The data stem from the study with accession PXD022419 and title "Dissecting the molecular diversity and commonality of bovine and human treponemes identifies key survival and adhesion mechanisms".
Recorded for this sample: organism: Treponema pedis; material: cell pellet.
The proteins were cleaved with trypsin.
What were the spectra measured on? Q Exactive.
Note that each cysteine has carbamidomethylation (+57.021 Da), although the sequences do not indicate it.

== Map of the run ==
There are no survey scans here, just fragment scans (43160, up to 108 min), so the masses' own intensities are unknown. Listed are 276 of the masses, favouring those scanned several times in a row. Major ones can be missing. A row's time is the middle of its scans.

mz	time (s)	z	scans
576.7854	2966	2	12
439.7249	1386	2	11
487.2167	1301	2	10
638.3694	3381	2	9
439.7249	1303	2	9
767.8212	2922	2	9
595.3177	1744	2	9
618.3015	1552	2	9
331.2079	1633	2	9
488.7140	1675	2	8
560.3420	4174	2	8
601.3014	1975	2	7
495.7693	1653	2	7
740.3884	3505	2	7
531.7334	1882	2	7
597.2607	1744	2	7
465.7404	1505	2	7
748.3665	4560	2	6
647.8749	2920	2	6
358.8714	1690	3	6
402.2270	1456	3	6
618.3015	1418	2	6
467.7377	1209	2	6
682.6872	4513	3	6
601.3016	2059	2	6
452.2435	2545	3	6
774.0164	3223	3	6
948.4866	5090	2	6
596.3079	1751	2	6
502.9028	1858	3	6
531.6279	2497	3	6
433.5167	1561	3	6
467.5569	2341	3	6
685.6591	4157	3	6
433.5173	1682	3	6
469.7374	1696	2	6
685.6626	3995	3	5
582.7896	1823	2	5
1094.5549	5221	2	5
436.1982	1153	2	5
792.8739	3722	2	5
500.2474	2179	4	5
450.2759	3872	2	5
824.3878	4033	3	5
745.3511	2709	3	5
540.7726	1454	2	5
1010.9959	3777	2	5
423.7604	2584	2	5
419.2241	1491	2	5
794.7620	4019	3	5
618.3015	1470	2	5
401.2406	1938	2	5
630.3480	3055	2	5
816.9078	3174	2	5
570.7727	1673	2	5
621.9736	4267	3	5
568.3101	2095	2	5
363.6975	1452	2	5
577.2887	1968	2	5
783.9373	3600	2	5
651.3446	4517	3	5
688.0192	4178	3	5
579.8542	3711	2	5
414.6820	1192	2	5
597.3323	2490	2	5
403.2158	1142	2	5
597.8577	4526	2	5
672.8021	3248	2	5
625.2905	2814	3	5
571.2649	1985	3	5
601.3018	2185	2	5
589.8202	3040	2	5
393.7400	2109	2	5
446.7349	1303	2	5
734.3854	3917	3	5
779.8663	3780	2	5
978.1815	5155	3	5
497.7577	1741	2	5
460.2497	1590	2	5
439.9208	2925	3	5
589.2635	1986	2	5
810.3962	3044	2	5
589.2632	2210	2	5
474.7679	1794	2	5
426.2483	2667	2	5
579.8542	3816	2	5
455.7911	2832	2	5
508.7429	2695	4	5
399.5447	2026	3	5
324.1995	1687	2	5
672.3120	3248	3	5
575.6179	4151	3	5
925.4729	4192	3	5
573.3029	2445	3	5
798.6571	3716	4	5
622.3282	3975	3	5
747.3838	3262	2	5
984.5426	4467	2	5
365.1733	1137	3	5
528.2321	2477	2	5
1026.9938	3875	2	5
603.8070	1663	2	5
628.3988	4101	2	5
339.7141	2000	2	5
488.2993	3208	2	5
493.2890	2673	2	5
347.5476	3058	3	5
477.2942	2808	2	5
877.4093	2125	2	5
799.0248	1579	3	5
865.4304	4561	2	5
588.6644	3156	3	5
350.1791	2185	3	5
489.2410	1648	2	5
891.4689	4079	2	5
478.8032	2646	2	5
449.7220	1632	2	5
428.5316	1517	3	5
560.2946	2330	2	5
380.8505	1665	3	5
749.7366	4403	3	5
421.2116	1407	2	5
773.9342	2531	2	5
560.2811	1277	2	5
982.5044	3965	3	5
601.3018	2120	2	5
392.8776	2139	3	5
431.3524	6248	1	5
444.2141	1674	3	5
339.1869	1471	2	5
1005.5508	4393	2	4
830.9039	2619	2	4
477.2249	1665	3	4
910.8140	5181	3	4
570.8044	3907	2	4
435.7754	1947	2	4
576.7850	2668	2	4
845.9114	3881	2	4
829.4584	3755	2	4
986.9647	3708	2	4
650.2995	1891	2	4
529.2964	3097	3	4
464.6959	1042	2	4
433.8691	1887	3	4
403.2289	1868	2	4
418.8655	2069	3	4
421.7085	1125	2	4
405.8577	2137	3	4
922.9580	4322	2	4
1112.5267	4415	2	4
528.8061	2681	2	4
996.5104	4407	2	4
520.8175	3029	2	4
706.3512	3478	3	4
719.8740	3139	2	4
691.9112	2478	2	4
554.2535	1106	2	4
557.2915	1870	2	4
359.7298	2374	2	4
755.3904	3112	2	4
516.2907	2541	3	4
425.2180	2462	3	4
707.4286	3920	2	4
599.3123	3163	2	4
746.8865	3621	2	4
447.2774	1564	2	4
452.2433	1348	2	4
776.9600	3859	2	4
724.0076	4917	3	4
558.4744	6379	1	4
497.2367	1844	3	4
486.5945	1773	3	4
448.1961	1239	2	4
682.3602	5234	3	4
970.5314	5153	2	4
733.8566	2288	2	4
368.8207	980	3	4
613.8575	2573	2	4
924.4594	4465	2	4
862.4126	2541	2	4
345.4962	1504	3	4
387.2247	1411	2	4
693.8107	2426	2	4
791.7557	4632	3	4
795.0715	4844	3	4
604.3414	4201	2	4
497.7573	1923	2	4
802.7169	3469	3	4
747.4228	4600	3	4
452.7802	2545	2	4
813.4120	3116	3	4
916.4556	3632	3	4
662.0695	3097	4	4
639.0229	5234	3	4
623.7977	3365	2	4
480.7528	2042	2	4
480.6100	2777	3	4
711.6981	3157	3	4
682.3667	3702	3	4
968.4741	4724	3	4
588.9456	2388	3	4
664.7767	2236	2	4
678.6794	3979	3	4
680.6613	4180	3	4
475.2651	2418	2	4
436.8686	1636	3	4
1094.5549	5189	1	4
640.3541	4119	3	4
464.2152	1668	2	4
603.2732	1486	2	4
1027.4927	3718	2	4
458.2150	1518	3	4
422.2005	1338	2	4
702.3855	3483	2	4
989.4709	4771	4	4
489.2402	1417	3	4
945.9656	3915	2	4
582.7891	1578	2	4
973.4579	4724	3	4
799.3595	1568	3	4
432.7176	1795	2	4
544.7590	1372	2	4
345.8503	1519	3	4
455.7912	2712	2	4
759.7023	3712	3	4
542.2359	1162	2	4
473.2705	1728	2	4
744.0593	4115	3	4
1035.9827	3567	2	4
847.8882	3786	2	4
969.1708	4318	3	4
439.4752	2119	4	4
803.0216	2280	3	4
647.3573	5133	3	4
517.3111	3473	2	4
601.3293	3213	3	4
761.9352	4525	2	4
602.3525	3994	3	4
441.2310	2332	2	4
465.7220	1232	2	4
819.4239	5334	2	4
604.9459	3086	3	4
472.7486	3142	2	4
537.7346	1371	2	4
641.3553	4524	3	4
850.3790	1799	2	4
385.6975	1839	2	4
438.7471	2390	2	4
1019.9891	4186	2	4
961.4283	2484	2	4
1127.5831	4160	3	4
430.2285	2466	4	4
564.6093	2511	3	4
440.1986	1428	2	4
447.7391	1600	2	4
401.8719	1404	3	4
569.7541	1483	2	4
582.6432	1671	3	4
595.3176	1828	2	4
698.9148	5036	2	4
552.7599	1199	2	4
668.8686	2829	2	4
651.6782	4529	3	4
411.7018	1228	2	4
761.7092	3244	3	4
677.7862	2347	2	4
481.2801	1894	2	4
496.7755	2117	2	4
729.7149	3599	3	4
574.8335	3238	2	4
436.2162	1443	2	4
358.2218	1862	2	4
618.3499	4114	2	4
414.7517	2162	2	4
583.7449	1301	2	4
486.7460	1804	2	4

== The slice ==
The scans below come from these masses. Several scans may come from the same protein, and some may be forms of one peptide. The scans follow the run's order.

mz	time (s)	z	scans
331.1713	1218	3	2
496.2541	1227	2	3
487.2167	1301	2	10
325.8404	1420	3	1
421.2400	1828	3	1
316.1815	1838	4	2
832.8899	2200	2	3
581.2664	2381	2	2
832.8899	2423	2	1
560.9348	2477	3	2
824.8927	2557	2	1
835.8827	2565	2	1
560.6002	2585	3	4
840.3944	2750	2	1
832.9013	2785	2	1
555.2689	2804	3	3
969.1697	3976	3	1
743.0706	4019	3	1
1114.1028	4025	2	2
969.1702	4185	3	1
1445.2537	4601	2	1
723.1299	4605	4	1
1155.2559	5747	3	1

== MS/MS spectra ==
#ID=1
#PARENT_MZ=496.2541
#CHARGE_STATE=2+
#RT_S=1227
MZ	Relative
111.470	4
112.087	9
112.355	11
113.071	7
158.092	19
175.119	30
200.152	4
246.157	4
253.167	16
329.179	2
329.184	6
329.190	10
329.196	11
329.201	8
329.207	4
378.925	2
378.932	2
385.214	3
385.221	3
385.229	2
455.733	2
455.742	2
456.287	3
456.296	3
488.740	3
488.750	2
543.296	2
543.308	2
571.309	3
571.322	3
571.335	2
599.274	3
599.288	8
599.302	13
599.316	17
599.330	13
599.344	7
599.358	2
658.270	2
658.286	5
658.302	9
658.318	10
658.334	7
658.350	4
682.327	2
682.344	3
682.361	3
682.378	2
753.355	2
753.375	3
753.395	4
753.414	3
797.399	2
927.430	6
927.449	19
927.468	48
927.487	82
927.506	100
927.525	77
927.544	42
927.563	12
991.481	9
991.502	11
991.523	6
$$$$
Annotated peaks: y1 at 175.119, y2 at 246.157, b3 at 385.221, b5 at 599.316, y1-NH3 at 158.092, y3-CH4SO at 329.196, y6-CH4SO at 658.318, b2-NH3 at 253.167, a5 at 571.322, parent at 991.502, R-NH3 immonium at 112.087
Sequence: IRDVDM[+15.9949]AR
Match probability: 90%
From: a variant or close relative of Flagellar filament 33 kDa core protein (P21989, Treponema phagedenis)

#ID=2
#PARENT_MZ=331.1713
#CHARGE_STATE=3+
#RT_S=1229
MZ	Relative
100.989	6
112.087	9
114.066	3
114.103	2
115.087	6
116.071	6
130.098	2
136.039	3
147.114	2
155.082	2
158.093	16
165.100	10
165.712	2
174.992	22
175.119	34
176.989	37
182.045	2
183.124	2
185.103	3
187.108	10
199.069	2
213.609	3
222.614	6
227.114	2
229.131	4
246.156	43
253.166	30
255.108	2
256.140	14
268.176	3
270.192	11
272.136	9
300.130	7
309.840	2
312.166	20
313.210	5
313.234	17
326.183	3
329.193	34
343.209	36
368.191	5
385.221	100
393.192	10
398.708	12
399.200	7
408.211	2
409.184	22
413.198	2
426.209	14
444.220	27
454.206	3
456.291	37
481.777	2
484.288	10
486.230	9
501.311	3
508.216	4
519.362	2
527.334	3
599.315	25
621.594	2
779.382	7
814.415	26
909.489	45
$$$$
The same neutral mass as scan 1, in a different charge state and at about the same time. Recurring here: that scan's b3, b5, y1 and y2.
Annotated peaks: y1 at 175.119, y2 at 246.156, y3 at 393.192, y4 at 508.216, b2 at 270.192, b3 at 385.221, b4 at 484.288, b5 at 599.315, y1-NH3 at 158.093, y2-NH3 at 229.131, y3-CH4SO at 329.193, y4-CH4SO at 444.220, y7-CH4SO at 814.415, b2-NH3 at 253.166, b3-NH3 at 368.191, a4 at 456.291, parent-CH4SO+++ at 309.840, int(RDVD) at 486.230, R-NH3 immonium at 112.087
Sequence: IRDVDM[+15.9949]AR
Match probability: 99%
From: a variant or close relative of Flagellar filament 33 kDa core protein (P21989, Treponema phagedenis)

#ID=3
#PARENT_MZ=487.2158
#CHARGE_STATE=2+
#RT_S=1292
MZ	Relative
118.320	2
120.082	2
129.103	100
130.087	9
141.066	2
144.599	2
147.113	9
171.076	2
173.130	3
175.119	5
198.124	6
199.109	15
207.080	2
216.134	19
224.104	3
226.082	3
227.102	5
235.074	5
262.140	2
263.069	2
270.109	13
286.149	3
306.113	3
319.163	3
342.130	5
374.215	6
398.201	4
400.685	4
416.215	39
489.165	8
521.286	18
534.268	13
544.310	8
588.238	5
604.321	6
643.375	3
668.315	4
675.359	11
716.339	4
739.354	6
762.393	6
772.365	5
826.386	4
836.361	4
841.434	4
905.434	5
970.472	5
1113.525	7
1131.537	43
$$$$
Annotated peaks: y1 at 175.119, y3 at 374.215, y4 at 521.286, y5 at 668.315, y6 at 739.354, y7 at 826.386, b2 at 235.074, b3 at 306.113, y2-NH3 at 286.149, y5-CH4SO at 604.321, y6-CH4SO at 675.359, y7-CH4SO at 762.393, b2-CH4SO at 171.076, a2 at 207.080, F immonium at 120.082
Sequence: M[+15.9949]SAM[+15.9949]FAQR
Match probability: 90%
From: Flagellar filament 33 kDa core protein (P21989, Treponema phagedenis)
Apparently also in the isolation window: ISKPEDM[+15.9949]VKPGDK (3+), giving y1 at 147.113, y2 at 262.140, y3 at 319.163, y4 at 416.215, y5 at 544.310, y6 at 643.375, y8 at 905.434, y10 at 1131.537

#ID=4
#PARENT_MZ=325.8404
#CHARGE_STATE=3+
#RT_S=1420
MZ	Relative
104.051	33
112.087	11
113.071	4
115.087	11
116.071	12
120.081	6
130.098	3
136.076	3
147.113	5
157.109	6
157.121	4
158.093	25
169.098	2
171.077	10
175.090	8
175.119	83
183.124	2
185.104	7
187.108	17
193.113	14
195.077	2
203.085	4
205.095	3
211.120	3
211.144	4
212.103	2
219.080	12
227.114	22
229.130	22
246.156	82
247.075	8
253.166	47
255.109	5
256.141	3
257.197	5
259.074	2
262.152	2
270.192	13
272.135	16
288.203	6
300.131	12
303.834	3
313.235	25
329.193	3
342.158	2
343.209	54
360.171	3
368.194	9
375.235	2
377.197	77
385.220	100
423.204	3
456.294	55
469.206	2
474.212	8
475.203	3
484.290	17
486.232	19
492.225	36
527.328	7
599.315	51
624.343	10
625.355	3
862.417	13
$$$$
Against scan 2, this peptide measures about 15.99 Da lighter. Shared peaks include that scan's b2, b3, b4, b5, y1 and y2. Shifted by that mass: that scan's y3 to 377.197, y4 to 492.225.
Annotated peaks: y1 at 175.119, y2 at 246.156, y3 at 377.197, y4 at 492.225, y7 at 862.417, b2 at 270.192, b3 at 385.220, b3++ at 193.113, b4 at 484.290, b5 at 599.315, y1-H2O at 157.109, y1-NH3 at 158.093, y2-NH3 at 229.130, y3-NH3 at 360.171, y4-H2O at 474.212, y7-NH3++ at 423.204, b2-NH3 at 253.166, b3-NH3 at 368.194, a4 at 456.294, int(MA-CO) at 175.090, int(MA) at 203.085, int(DM-CO) at 219.080, int(DM) at 247.075, int(RD) at 272.135, int(RDVD) at 486.232, M immonium at 104.051, R-NH3 immonium at 112.087
Sequence: IRDVDMAR
Match probability: 99%
From: a variant or close relative of Flagellar filament 33 kDa core protein (P21989, Treponema phagedenis)

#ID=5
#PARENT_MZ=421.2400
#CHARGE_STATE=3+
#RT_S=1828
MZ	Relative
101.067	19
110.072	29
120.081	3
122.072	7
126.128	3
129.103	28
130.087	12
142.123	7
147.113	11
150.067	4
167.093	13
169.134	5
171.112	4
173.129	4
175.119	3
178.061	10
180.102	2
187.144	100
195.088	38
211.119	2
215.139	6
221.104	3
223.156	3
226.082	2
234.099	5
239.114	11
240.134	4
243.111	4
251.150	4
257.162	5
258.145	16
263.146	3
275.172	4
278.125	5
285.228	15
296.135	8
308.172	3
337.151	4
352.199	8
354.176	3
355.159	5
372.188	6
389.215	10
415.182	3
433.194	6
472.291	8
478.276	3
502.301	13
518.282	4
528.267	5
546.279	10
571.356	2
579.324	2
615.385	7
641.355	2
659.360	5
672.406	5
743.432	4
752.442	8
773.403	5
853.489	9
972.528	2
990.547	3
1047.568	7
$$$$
Annotated peaks: y1 at 147.113, y2 at 275.172, y3 at 389.215, y4 at 502.301, y5 at 615.385, y6 at 752.442, y7 at 853.489, y8 at 990.547, y9 at 1047.568, b2 at 215.139, y1-H2O at 129.103, y1-NH3 at 130.087, y2-H2O at 257.162, y2-NH3 at 258.145, y3-NH3 at 372.188, y8-H2O at 972.528, a2 at 187.144, int(GH-CO) at 167.093, int(LG) at 171.112, int(GH) at 195.088, int(HT-CO) at 211.119, int(HT-H2O) at 221.104, int(HL-CO) at 223.156, int(HT) at 239.114, int(NQ) at 243.111, int(HL) at 251.150, int(GHT-H2O) at 278.125, int(GHT) at 296.135, int(LGH) at 308.172, int(THL) at 352.199, int(GHTH) at 433.194, int(HLLN) at 478.276, H immonium at 110.072
Sequence: TLGHTHLLNQK
Match probability: 99%
From: a variant or close relative of Flagellar filament 33 kDa core protein (P21989, Treponema phagedenis)

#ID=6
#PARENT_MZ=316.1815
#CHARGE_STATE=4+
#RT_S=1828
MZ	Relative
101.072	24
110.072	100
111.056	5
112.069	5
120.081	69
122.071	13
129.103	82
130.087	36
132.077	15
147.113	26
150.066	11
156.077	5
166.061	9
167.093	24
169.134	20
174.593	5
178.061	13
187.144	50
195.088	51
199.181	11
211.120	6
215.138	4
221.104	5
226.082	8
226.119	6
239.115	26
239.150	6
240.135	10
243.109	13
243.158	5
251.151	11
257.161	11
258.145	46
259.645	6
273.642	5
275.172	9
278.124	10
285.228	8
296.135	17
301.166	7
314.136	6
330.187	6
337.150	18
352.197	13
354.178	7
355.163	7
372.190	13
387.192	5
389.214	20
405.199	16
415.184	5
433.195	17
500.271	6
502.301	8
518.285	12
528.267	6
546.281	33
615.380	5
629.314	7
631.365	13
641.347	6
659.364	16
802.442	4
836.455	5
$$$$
The same neutral mass as scan 5, at another charge and at about the same time. Shared peaks include that scan's b2, y1, y2, y3, y4 and y5.
Annotated peaks: y1 at 147.113, y2 at 275.172, y3 at 389.214, y4 at 502.301, y5 at 615.380, b2 at 215.138, y1-H2O at 129.103, y1-NH3 at 130.087, y2-H2O at 257.161, y2-NH3 at 258.145, y3-NH3 at 372.190, y7-NH3 at 836.455, b6-H2O at 629.314, a2 at 187.144, int(GHT-H2O) at 278.124, int(GHT) at 296.135, int(THL) at 352.197, int(GHTH) at 433.195, Q immonium at 101.072, H immonium at 110.072
Sequence: TLGHTHLLNQK
Match probability: 99%
From: a variant or close relative of Flagellar filament 33 kDa core protein (P21989, Treponema phagedenis)

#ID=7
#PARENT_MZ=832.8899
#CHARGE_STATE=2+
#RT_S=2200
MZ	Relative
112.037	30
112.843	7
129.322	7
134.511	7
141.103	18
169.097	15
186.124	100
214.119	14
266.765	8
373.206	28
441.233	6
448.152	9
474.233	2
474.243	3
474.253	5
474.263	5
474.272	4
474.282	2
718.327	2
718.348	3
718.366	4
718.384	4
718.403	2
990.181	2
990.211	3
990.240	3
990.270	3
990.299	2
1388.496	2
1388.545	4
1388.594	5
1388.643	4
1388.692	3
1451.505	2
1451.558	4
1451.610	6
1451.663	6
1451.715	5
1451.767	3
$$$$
Annotated peaks: y3 at 373.206, y4 at 474.253, y13 at 1451.663, b2 at 214.119, a2 at 186.124
Sequence: NVGSEEIM[+15.9949]SIDTPEK
Match probability: 60%
From: a variant or close relative of Flagellar filament 33 kDa core protein (P21989, Treponema phagedenis), if the peptide is right

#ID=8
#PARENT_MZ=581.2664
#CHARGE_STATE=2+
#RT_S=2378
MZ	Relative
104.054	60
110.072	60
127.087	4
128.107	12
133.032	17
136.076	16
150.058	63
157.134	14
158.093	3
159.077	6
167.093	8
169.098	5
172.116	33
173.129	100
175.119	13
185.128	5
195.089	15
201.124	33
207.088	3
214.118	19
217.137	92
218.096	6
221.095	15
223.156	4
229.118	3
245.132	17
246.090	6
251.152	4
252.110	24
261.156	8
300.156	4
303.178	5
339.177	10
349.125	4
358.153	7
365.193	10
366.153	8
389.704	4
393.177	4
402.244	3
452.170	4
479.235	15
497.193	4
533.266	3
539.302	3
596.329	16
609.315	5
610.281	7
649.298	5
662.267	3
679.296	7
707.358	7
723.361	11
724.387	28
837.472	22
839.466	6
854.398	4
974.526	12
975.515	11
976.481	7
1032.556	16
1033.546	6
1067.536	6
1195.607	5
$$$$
Annotated peaks: y1 at 150.058, y2 at 221.095, b2 at 245.132, b5 at 609.315, b6 at 723.361, b7 at 854.398, a2 at 217.137, int(INH) at 365.193, int(NHN) at 366.153, int(INHN) at 479.235, int(NHNM) at 497.193, M immonium at 104.054, H immonium at 110.072
Sequence: MIINHNMSAM
Match probability: 99%
From: Flagellar filament 33 kDa core protein (P21989, Treponema phagedenis)

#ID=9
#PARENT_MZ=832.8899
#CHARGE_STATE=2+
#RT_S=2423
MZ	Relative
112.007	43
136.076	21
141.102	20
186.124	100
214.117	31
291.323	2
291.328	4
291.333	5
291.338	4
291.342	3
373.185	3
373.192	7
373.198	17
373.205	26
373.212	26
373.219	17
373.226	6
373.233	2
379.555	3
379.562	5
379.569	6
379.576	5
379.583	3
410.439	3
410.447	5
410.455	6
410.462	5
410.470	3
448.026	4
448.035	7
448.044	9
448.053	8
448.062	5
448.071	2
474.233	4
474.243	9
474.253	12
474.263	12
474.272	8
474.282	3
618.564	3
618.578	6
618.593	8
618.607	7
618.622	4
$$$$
Annotated peaks: y3 at 373.205, y4 at 474.253, b2 at 214.117, a2 at 186.124
Sequence: NVGSEEIM[+15.9949]SIDTPEK
Match probability: 60%
From: a variant or close relative of Flagellar filament 33 kDa core protein (P21989, Treponema phagedenis), if the peptide is right

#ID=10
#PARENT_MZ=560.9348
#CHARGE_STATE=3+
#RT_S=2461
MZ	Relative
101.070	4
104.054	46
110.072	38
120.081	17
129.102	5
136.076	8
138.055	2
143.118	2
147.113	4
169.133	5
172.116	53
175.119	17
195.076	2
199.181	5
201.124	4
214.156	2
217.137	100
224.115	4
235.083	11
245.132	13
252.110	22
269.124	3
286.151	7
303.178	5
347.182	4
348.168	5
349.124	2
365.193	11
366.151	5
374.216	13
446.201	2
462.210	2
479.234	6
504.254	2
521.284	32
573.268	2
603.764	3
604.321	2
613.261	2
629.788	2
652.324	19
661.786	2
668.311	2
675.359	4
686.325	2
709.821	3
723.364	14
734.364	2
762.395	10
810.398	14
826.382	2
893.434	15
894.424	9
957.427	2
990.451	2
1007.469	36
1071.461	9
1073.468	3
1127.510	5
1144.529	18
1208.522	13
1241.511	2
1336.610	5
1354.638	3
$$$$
Annotated peaks: y1 at 175.119, y2 at 303.178, y3 at 374.216, y4 at 521.284, y5 at 652.324, y7 at 810.398, y9 at 1071.461, y10 at 1208.522, y11++ at 661.786, b2 at 245.132, b6 at 723.364, b8 at 957.427, y2-NH3 at 286.151, y4-NH3 at 504.254, y8-CH4SO at 893.434, y9-CH4SO at 1007.469, y10-CH4SO at 1144.529, y11-CH4SO++ at 629.788, y12-NH3++ at 709.821, a2 at 217.137, int(NH-CO) at 224.115, int(NH) at 252.110, int(INH) at 365.193, int(NHN) at 366.151, int(INHN) at 479.234, Q immonium at 101.070, M immonium at 104.054, H immonium at 110.072, F immonium at 120.081
Sequence: MIINHNM[+15.9949]SAMFAQR at M+1
Match probability: 90%
From: Flagellar filament 33 kDa core protein (P21989, Treponema phagedenis)

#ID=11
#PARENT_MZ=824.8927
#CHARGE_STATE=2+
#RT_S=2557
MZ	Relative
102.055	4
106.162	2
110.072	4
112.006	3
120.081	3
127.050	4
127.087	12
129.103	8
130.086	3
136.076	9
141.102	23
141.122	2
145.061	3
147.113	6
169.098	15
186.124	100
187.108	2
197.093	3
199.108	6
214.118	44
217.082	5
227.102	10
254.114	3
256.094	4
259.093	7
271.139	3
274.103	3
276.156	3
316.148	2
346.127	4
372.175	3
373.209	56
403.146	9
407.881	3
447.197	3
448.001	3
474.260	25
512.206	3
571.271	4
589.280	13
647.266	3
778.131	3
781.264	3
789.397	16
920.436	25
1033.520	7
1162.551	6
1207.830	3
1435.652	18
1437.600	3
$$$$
Annotated peaks: y1 at 147.113, y2 at 276.156, y3 at 373.209, y4 at 474.260, y5 at 589.280, y7 at 789.397, y8 at 920.436, y9 at 1033.520, y10 at 1162.551, y13 at 1435.652, b2 at 214.118, b3 at 271.139, y1-H2O at 129.103, y1-NH3 at 130.086, y5-H2O at 571.271, b2-NH3 at 197.093, b3-NH3 at 254.114, a2 at 186.124, int(GS-H2O) at 127.050, int(GS) at 145.061, int(TP) at 199.108, int(SE) at 217.082, int(PE) at 227.102, int(GSE-H2O) at 256.094, int(EE) at 259.093, int(GSE) at 274.103, int(SID) at 316.148, int(EEI) at 372.175, int(GSEE) at 403.146, E immonium at 102.055
Sequence: NVGSEEIMSIDTPEK
Match probability: 99%
From: a variant or close relative of Flagellar filament 33 kDa core protein (P21989, Treponema phagedenis)

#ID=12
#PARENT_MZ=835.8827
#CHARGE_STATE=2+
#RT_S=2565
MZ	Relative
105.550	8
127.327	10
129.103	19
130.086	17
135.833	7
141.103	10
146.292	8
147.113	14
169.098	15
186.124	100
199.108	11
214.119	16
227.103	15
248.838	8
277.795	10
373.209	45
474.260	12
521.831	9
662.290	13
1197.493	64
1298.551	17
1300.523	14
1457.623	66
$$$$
Annotated peaks: y1 at 147.113, y3 at 373.209, y4 at 474.260, y13 at 1457.623, b2 at 214.119, b11 at 1197.493, b12 at 1298.551, y1-H2O at 129.103, y1-NH3 at 130.086, a2 at 186.124, int(TP) at 199.108, int(PE) at 227.103
Sequence: NVGSEEIMSIDTPEK + a sodium ion in place of a proton (+21.982 Da) (site open)
Match probability: 40%
From: a variant or close relative of Flagellar filament 33 kDa core protein (P21989, Treponema phagedenis), if the peptide is right

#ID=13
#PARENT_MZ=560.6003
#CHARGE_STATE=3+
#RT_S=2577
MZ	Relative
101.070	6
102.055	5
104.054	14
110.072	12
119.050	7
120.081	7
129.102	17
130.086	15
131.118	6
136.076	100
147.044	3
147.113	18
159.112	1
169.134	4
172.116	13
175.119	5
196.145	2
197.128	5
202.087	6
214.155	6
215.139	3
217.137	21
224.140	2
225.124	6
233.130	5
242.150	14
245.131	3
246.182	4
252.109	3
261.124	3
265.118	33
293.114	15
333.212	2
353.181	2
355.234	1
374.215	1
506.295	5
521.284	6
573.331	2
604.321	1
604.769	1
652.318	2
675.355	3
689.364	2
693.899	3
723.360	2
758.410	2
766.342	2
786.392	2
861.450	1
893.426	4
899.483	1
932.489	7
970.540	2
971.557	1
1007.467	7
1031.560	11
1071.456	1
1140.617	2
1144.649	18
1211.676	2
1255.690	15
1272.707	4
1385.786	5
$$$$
Against scan 3, this peptide measures about 706.36 Da heavier. Recurring here: scan 3's y1, y3 and y4.
Annotated peaks: y1 at 175.119, y3 at 374.215, y4 at 521.284, y5 at 652.318, y9 at 1071.456, y10++ at 604.769, b2 at 245.131, b6 at 723.360, y8-CH4SO at 893.426, y9-CH4SO at 1007.467, b6-H2O++ at 353.181, a2 at 217.137, Q immonium at 101.070, M immonium at 104.054, H immonium at 110.072, F immonium at 120.081
Sequence: MIINHNM[+15.9949]SAMFAQR
Match probability: 95%
From: Flagellar filament 33 kDa core protein (P21989, Treponema phagedenis)
Apparently also in the isolation window: YELQLVSRPAGMSVK (3+), giving y1 at 147.113, y2 at 246.182, b2 at 293.114, y3 at 333.212, y7 at 689.364, y10 at 1031.560, y11 at 1144.649, y12 at 1272.707, y13 at 1385.786

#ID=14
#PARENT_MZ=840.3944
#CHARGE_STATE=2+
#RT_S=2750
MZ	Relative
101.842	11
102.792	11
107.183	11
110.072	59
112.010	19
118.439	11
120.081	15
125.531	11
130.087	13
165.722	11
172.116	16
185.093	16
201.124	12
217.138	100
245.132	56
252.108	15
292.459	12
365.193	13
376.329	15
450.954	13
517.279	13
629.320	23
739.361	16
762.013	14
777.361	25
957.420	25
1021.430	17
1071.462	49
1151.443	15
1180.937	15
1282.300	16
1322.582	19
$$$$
Annotated peaks: y6 at 739.361, y8 at 957.420, y9 at 1071.462, y11 at 1322.582, b2 at 245.132, a2 at 217.138, int(NH) at 252.108, int(INH) at 365.193, H immonium at 110.072, F immonium at 120.081
Sequence: MIINHNMSAM[+15.9949]FAQR
Match probability: 80%
Alternatives: MIINHNM[+15.9949]SAMFAQR [5%]
These differ only in where the modification sits.
From: Flagellar filament 33 kDa core protein (P21989, Treponema phagedenis)

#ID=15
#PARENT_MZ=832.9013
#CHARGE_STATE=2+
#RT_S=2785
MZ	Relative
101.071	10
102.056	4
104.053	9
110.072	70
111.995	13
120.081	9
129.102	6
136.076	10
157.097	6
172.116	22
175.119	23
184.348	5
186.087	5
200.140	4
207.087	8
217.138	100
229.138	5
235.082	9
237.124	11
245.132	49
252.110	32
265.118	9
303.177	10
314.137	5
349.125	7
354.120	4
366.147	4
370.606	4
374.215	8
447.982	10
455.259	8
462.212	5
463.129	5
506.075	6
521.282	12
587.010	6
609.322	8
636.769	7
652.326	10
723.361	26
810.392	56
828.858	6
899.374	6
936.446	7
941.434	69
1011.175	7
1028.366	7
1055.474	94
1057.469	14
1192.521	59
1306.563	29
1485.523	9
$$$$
Annotated peaks: y1 at 175.119, y2 at 303.177, y3 at 374.215, y4 at 521.282, y5 at 652.326, y7 at 810.392, y9 at 1055.474, y10 at 1192.521, y11 at 1306.563, b2 at 245.132, b5 at 609.322, b6 at 723.361, b8 at 941.434, b8-H2O++ at 462.212, a2 at 217.138, int(NH) at 252.110, Q immonium at 101.071, M immonium at 104.053, H immonium at 110.072, F immonium at 120.081
Sequence: MIINHNMSAMFAQR at M+1
Match probability: 90%
From: Flagellar filament 33 kDa core protein (P21989, Treponema phagedenis)

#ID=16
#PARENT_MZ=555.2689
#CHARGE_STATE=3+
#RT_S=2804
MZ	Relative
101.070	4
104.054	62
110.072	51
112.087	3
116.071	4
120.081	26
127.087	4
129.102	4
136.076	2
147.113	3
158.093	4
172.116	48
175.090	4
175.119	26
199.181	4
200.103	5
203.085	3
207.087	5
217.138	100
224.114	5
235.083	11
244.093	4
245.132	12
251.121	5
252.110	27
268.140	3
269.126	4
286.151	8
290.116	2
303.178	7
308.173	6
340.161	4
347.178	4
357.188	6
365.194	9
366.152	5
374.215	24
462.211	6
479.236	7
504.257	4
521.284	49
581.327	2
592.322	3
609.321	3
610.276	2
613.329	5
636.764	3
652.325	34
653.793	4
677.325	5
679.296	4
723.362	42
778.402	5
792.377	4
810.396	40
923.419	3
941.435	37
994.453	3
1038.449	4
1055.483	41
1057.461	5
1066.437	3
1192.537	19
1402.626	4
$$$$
Compared with scan 13, this peptide measures about 15.99 Da lighter. Shared peaks include scan 13's b2, b6, y1, y3, y4 and y5. Moved by the same mass: that scan's y9 to 1055.483.
Annotated peaks: y1 at 175.119, y2 at 303.178, y3 at 374.215, y4 at 521.284, y5 at 652.325, y7 at 810.396, y9 at 1055.483, y10 at 1192.537, y11++ at 653.793, b2 at 245.132, b5 at 609.321, b6 at 723.362, b8 at 941.435, y1-NH3 at 158.093, y2-NH3 at 286.151, y3-NH3 at 357.188, y4-NH3 at 504.257, y7-H2O at 792.377, y9-NH3 at 1038.449, y12-NH3 at 1402.626, b8-H2O at 923.419, b8-H2O++ at 462.211, b9-H2O at 994.453, a2 at 217.138, a5 at 581.327, int(AM-CO) at 175.090, int(AQ) at 200.103, int(AM) at 203.085, int(NH-CO) at 224.114, int(NH) at 252.110, int(MSA) at 290.116, int(INH) at 365.194, int(NHN) at 366.152, int(INHN) at 479.236, Q immonium at 101.070, M immonium at 104.054, H immonium at 110.072, R-NH3 immonium at 112.087, F immonium at 120.081
Sequence: MIINHNMSAMFAQR
Match probability: 99%
From: Flagellar filament 33 kDa core protein (P21989, Treponema phagedenis)

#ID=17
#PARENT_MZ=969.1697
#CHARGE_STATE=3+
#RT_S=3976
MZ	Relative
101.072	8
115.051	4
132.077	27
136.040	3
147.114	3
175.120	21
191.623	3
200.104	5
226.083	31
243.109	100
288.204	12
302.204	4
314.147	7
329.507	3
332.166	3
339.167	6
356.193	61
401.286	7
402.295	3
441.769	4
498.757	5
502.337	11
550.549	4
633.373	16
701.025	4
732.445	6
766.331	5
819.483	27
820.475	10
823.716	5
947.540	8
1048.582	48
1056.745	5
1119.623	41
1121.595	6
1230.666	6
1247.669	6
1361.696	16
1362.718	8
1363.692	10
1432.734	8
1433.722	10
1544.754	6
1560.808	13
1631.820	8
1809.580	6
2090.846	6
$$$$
Annotated peaks: y1 at 175.120, y2 at 288.204, y3 at 401.286, y4 at 502.337, y5 at 633.373, y6 at 732.445, y7 at 819.483, y8 at 947.540, y9 at 1048.582, y10 at 1119.623, y11 at 1247.669, y12 at 1361.696, y13 at 1432.734, y14 at 1560.808, b2 at 243.109, b3 at 356.193, b15 at 1544.754, y11-NH3 at 1230.666, b2-NH3 at 226.083, b3-NH3 at 339.167, int(AQ) at 200.104, int(QAN) at 314.147, int(AM[+15.9949]L) at 332.166, Q immonium at 101.072
Sequence: NQILTQSGTAM[+15.9949]LAQANQATQSVMTLLR
Match probability: 99%
From: a variant or close relative of Flagellar filament 33 kDa core protein (P21989, Treponema phagedenis)

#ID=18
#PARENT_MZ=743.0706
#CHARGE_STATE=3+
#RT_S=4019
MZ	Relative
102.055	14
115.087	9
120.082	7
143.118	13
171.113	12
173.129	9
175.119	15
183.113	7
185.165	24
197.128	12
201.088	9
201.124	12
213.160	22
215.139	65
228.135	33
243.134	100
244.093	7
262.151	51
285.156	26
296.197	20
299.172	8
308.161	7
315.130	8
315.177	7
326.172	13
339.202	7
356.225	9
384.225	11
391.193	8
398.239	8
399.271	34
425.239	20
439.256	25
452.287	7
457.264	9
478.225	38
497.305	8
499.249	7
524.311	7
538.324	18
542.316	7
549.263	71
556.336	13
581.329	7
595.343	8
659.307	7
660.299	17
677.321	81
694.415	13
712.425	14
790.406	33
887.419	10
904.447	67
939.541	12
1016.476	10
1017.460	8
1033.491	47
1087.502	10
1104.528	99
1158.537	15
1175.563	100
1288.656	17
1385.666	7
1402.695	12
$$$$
Annotated peaks: y1 at 175.119, y2 at 262.151, y3 at 391.193, y4 at 478.225, y5 at 549.263, y6 at 677.321, y7 at 790.406, y8 at 904.447, y9 at 1033.491, y10 at 1104.528, y11 at 1175.563, y12 at 1288.656, y13 at 1402.695, b2 at 243.134, b4 at 457.264, b5 at 556.336, b7 at 712.425, y6-H2O at 659.307, y6-NH3 at 660.299, y8-NH3 at 887.419, y10-NH3 at 1087.502, y11-NH3 at 1158.537, y13-NH3 at 1385.666, b4-H2O at 439.256, b5-H2O at 538.324, b7-H2O at 694.415, a2 at 215.139, int(GI-CO) at 143.118, int(GI) at 171.113, int(TV-CO) at 173.129, int(TV-H2O) at 183.113, int(AE) at 201.088, int(TV) at 201.124, int(IN) at 228.135, int(EN) at 244.093, int(GIN) at 285.156, int(NIA) at 299.172, int(AEN) at 315.130, int(VGIN) at 384.225, int(GINI) at 398.239, E immonium at 102.055
Sequence: LELTVVGINIAAENLQASESR
Match probability: 99%
From: a variant or close relative of Flagellar filament 33 kDa core protein (P21989, Treponema phagedenis)

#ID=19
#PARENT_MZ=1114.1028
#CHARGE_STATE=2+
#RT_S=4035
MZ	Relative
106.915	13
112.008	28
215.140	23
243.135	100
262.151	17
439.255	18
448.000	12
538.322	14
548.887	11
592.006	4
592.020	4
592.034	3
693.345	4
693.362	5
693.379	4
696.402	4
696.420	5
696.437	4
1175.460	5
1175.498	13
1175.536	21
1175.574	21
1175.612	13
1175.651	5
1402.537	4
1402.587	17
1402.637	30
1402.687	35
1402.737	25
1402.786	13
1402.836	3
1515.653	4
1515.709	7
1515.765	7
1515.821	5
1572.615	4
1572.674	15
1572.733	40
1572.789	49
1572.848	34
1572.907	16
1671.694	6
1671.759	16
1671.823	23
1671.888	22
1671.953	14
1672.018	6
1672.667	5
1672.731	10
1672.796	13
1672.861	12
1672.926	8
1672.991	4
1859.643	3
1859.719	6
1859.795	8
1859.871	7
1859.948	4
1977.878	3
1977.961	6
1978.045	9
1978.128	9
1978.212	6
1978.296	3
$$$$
Same neutral mass as scan 18, in a different charge state and at about the same time. Recurring here: that scan's b2, y2, y11 and y13.
Annotated peaks: y2 at 262.151, y11 at 1175.574, y13 at 1402.687, y14 at 1515.765, y15 at 1572.789, y16 at 1671.888, b2 at 243.135, y13-NH3++ at 693.345, b4-H2O at 439.255, b5-H2O at 538.322, a2 at 215.140
Sequence: LELTVVGINIAAENLQASESR
Match probability: 90%
From: a variant or close relative of Flagellar filament 33 kDa core protein (P21989, Treponema phagedenis)

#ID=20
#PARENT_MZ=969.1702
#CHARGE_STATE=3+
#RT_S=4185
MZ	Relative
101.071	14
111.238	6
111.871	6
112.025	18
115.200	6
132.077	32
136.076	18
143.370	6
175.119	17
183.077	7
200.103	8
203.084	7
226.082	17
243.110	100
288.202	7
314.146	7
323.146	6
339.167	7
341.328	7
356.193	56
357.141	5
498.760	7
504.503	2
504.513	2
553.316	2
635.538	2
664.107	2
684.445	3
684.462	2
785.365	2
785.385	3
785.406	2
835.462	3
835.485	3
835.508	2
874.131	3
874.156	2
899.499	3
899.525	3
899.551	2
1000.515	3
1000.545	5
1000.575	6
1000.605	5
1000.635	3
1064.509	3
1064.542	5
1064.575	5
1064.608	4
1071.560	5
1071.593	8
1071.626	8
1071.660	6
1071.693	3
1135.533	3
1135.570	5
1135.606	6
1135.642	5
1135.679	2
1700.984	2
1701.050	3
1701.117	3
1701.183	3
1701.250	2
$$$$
Same precursor as scan 17, but 3 min later. A modification may sit on another residue here, which would move the fragments between the two sites. Recurring here: scan 17's b2, b3, y1 and y2.
Annotated peaks: y1 at 175.119, y2 at 288.202, y7 at 835.462, y9 at 1064.575, y10 at 1135.606, b2 at 243.110, b3 at 356.193, b7 at 785.406, y8-CH4SO at 899.525, y9-CH4SO at 1000.575, b2-NH3 at 226.082, b3-NH3 at 339.167, int(AQ) at 200.103, int(AM) at 203.084, int(QAN) at 314.146, Q immonium at 101.071
Sequence: NQILTQSGTAMLAQANQATQSVM[+15.9949]TLLR
Match probability: 90%
From: a variant or close relative of Flagellar filament 33 kDa core protein (P21989, Treponema phagedenis)

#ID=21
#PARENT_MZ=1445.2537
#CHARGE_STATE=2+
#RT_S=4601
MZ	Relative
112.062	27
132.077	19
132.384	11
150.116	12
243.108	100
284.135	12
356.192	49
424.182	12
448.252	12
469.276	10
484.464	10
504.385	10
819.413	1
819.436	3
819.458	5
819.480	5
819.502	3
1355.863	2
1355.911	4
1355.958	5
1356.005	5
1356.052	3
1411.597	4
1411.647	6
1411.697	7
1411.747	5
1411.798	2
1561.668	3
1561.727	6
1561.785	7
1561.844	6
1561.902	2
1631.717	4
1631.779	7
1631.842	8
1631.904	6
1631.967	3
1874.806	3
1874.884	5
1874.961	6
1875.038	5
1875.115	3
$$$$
Compared with scan 17, this peptide measures about 15.99 Da lighter. Recurring here: that scan's b2, b3 and y7.
Annotated peaks: y7 at 819.480, y15 at 1631.842, b2 at 243.108, b3 at 356.192, b4 at 469.276
Sequence: NQILTQSGTAMLAQANQATQSVMTLLR
Match probability: 60%
From: a variant or close relative of Flagellar filament 33 kDa core protein (P21989, Treponema phagedenis), if the peptide is right

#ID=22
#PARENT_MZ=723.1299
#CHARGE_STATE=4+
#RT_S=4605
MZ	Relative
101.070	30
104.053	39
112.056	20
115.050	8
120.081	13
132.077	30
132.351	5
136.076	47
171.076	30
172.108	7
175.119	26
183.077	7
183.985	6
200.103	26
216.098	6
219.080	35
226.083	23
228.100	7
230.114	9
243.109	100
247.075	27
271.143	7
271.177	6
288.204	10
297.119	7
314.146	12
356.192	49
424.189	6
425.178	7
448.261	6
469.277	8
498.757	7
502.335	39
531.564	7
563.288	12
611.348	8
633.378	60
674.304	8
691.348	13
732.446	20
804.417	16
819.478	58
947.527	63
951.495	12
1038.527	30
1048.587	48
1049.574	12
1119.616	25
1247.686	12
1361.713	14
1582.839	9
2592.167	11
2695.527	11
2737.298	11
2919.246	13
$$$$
Against scan 17, this peptide measures about 16.00 Da lighter. Recurring here: scan 17's y5, y6, y7, y8, y9, y10, y11 and y12.
Annotated peaks: y1 at 175.119, y2 at 288.204, y4 at 502.335, y5 at 633.378, y6 at 732.446, y7 at 819.478, y8 at 947.527, y9 at 1048.587, y10 at 1119.616, y11 at 1247.686, y12 at 1361.713, b2 at 243.109, b3 at 356.192, b4 at 469.277, y2-NH3 at 271.177, b2-NH3 at 226.083, int(AQ-CO) at 172.108, int(AQ) at 200.103, int(QS) at 216.098, int(TQ) at 230.114, int(QAN) at 314.146, Q immonium at 101.070, M immonium at 104.053
Sequence: NQILTQSGTAMLAQANQATQSVMTLLR
Match probability: 99%
From: a variant or close relative of Flagellar filament 33 kDa core protein (P21989, Treponema phagedenis)

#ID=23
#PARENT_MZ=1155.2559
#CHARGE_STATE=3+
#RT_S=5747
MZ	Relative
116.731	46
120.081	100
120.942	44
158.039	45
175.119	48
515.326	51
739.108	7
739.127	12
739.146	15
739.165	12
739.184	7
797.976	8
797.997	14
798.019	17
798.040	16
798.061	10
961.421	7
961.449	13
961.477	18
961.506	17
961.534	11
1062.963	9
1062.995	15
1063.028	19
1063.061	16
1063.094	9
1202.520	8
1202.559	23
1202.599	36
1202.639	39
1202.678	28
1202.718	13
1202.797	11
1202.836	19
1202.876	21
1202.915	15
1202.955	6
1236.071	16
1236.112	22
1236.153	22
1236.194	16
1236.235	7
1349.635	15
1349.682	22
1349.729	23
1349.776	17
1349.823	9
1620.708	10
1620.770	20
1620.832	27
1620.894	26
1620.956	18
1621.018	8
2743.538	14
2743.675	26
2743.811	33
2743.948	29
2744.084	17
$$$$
Annotated peaks: y1 at 175.119, y4 at 515.326, y8 at 961.506, y10 at 1202.639, y11 at 1349.729, y14 at 1620.832, F immonium at 120.081
Sequence: GLNQASTNAQNGISFIQVAEAFLQETTDVIQR
Match probability: 60%
From: a variant or close relative of Flagellar filament 33 kDa core protein (P21989, Treponema phagedenis), if the peptide is right

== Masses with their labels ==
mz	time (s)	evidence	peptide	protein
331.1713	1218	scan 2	IRDVDM[+15.9949]AR	a variant or close relative of Flagellar filament 33 kDa core protein (P21989)
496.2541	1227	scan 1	IRDVDM[+15.9949]AR	a variant or close relative of Flagellar filament 33 kDa core protein (P21989)
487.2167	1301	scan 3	M[+15.9949]SAM[+15.9949]FAQR	Flagellar filament 33 kDa core protein (P21989)
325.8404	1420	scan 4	IRDVDMAR	a variant or close relative of Flagellar filament 33 kDa core protein (P21989)
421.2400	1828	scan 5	TLGHTHLLNQK	a variant or close relative of Flagellar filament 33 kDa core protein (P21989)
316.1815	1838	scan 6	TLGHTHLLNQK	a variant or close relative of Flagellar filament 33 kDa core protein (P21989)
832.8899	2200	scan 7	NVGSEEIM[+15.9949]SIDTPEK (uncertain)	a variant or close relative of Flagellar filament 33 kDa core protein (P21989), if the peptide is right
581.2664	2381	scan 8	MIINHNMSAM	Flagellar filament 33 kDa core protein (P21989)
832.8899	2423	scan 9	NVGSEEIM[+15.9949]SIDTPEK (uncertain)	a variant or close relative of Flagellar filament 33 kDa core protein (P21989), if the peptide is right
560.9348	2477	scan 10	MIINHNM[+15.9949]SAMFAQR at M+1	Flagellar filament 33 kDa core protein (P21989)
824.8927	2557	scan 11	NVGSEEIMSIDTPEK	a variant or close relative of Flagellar filament 33 kDa core protein (P21989)
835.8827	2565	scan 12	NVGSEEIMSIDTPEK plus a sodium ion in place of a proton (+21.982 Da), site not determined (only a guess)	a variant or close relative of Flagellar filament 33 kDa core protein (P21989), if the peptide is right
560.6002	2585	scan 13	MIINHNM[+15.9949]SAMFAQR	Flagellar filament 33 kDa core protein (P21989)
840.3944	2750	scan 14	MIINHNMSAM[+15.9949]FAQR (site uncertain)	Flagellar filament 33 kDa core protein (P21989)
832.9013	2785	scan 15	MIINHNMSAMFAQR at M+1	Flagellar filament 33 kDa core protein (P21989)
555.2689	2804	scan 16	MIINHNMSAMFAQR	Flagellar filament 33 kDa core protein (P21989)
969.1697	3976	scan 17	NQILTQSGTAM[+15.9949]LAQANQATQSVMTLLR	a variant or close relative of Flagellar filament 33 kDa core protein (P21989)
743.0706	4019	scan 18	LELTVVGINIAAENLQASESR	a variant or close relative of Flagellar filament 33 kDa core protein (P21989)
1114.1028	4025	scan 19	LELTVVGINIAAENLQASESR	a variant or close relative of Flagellar filament 33 kDa core protein (P21989)
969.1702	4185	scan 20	NQILTQSGTAMLAQANQATQSVM[+15.9949]TLLR	a variant or close relative of Flagellar filament 33 kDa core protein (P21989)
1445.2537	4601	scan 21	NQILTQSGTAMLAQANQATQSVMTLLR (uncertain)	a variant or close relative of Flagellar filament 33 kDa core protein (P21989), if the peptide is right
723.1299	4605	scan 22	NQILTQSGTAMLAQANQATQSVMTLLR	a variant or close relative of Flagellar filament 33 kDa core protein (P21989)
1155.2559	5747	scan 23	GLNQASTNAQNGISFIQVAEAFLQETTDVIQR (uncertain)	a variant or close relative of Flagellar filament 33 kDa core protein (P21989), if the peptide is right

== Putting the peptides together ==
- Scans 1, 2, 3, 4, 5, 6, 8, 10, 11, 13, 14, 15, 16, 17, 18, 19, 20 and 22: 8 peptides of Flagellar filament 33 kDa core protein (P21989, Treponema phagedenis) or of its close relatives. Scans 7, 9, 12, 21 and 23 may belong here too.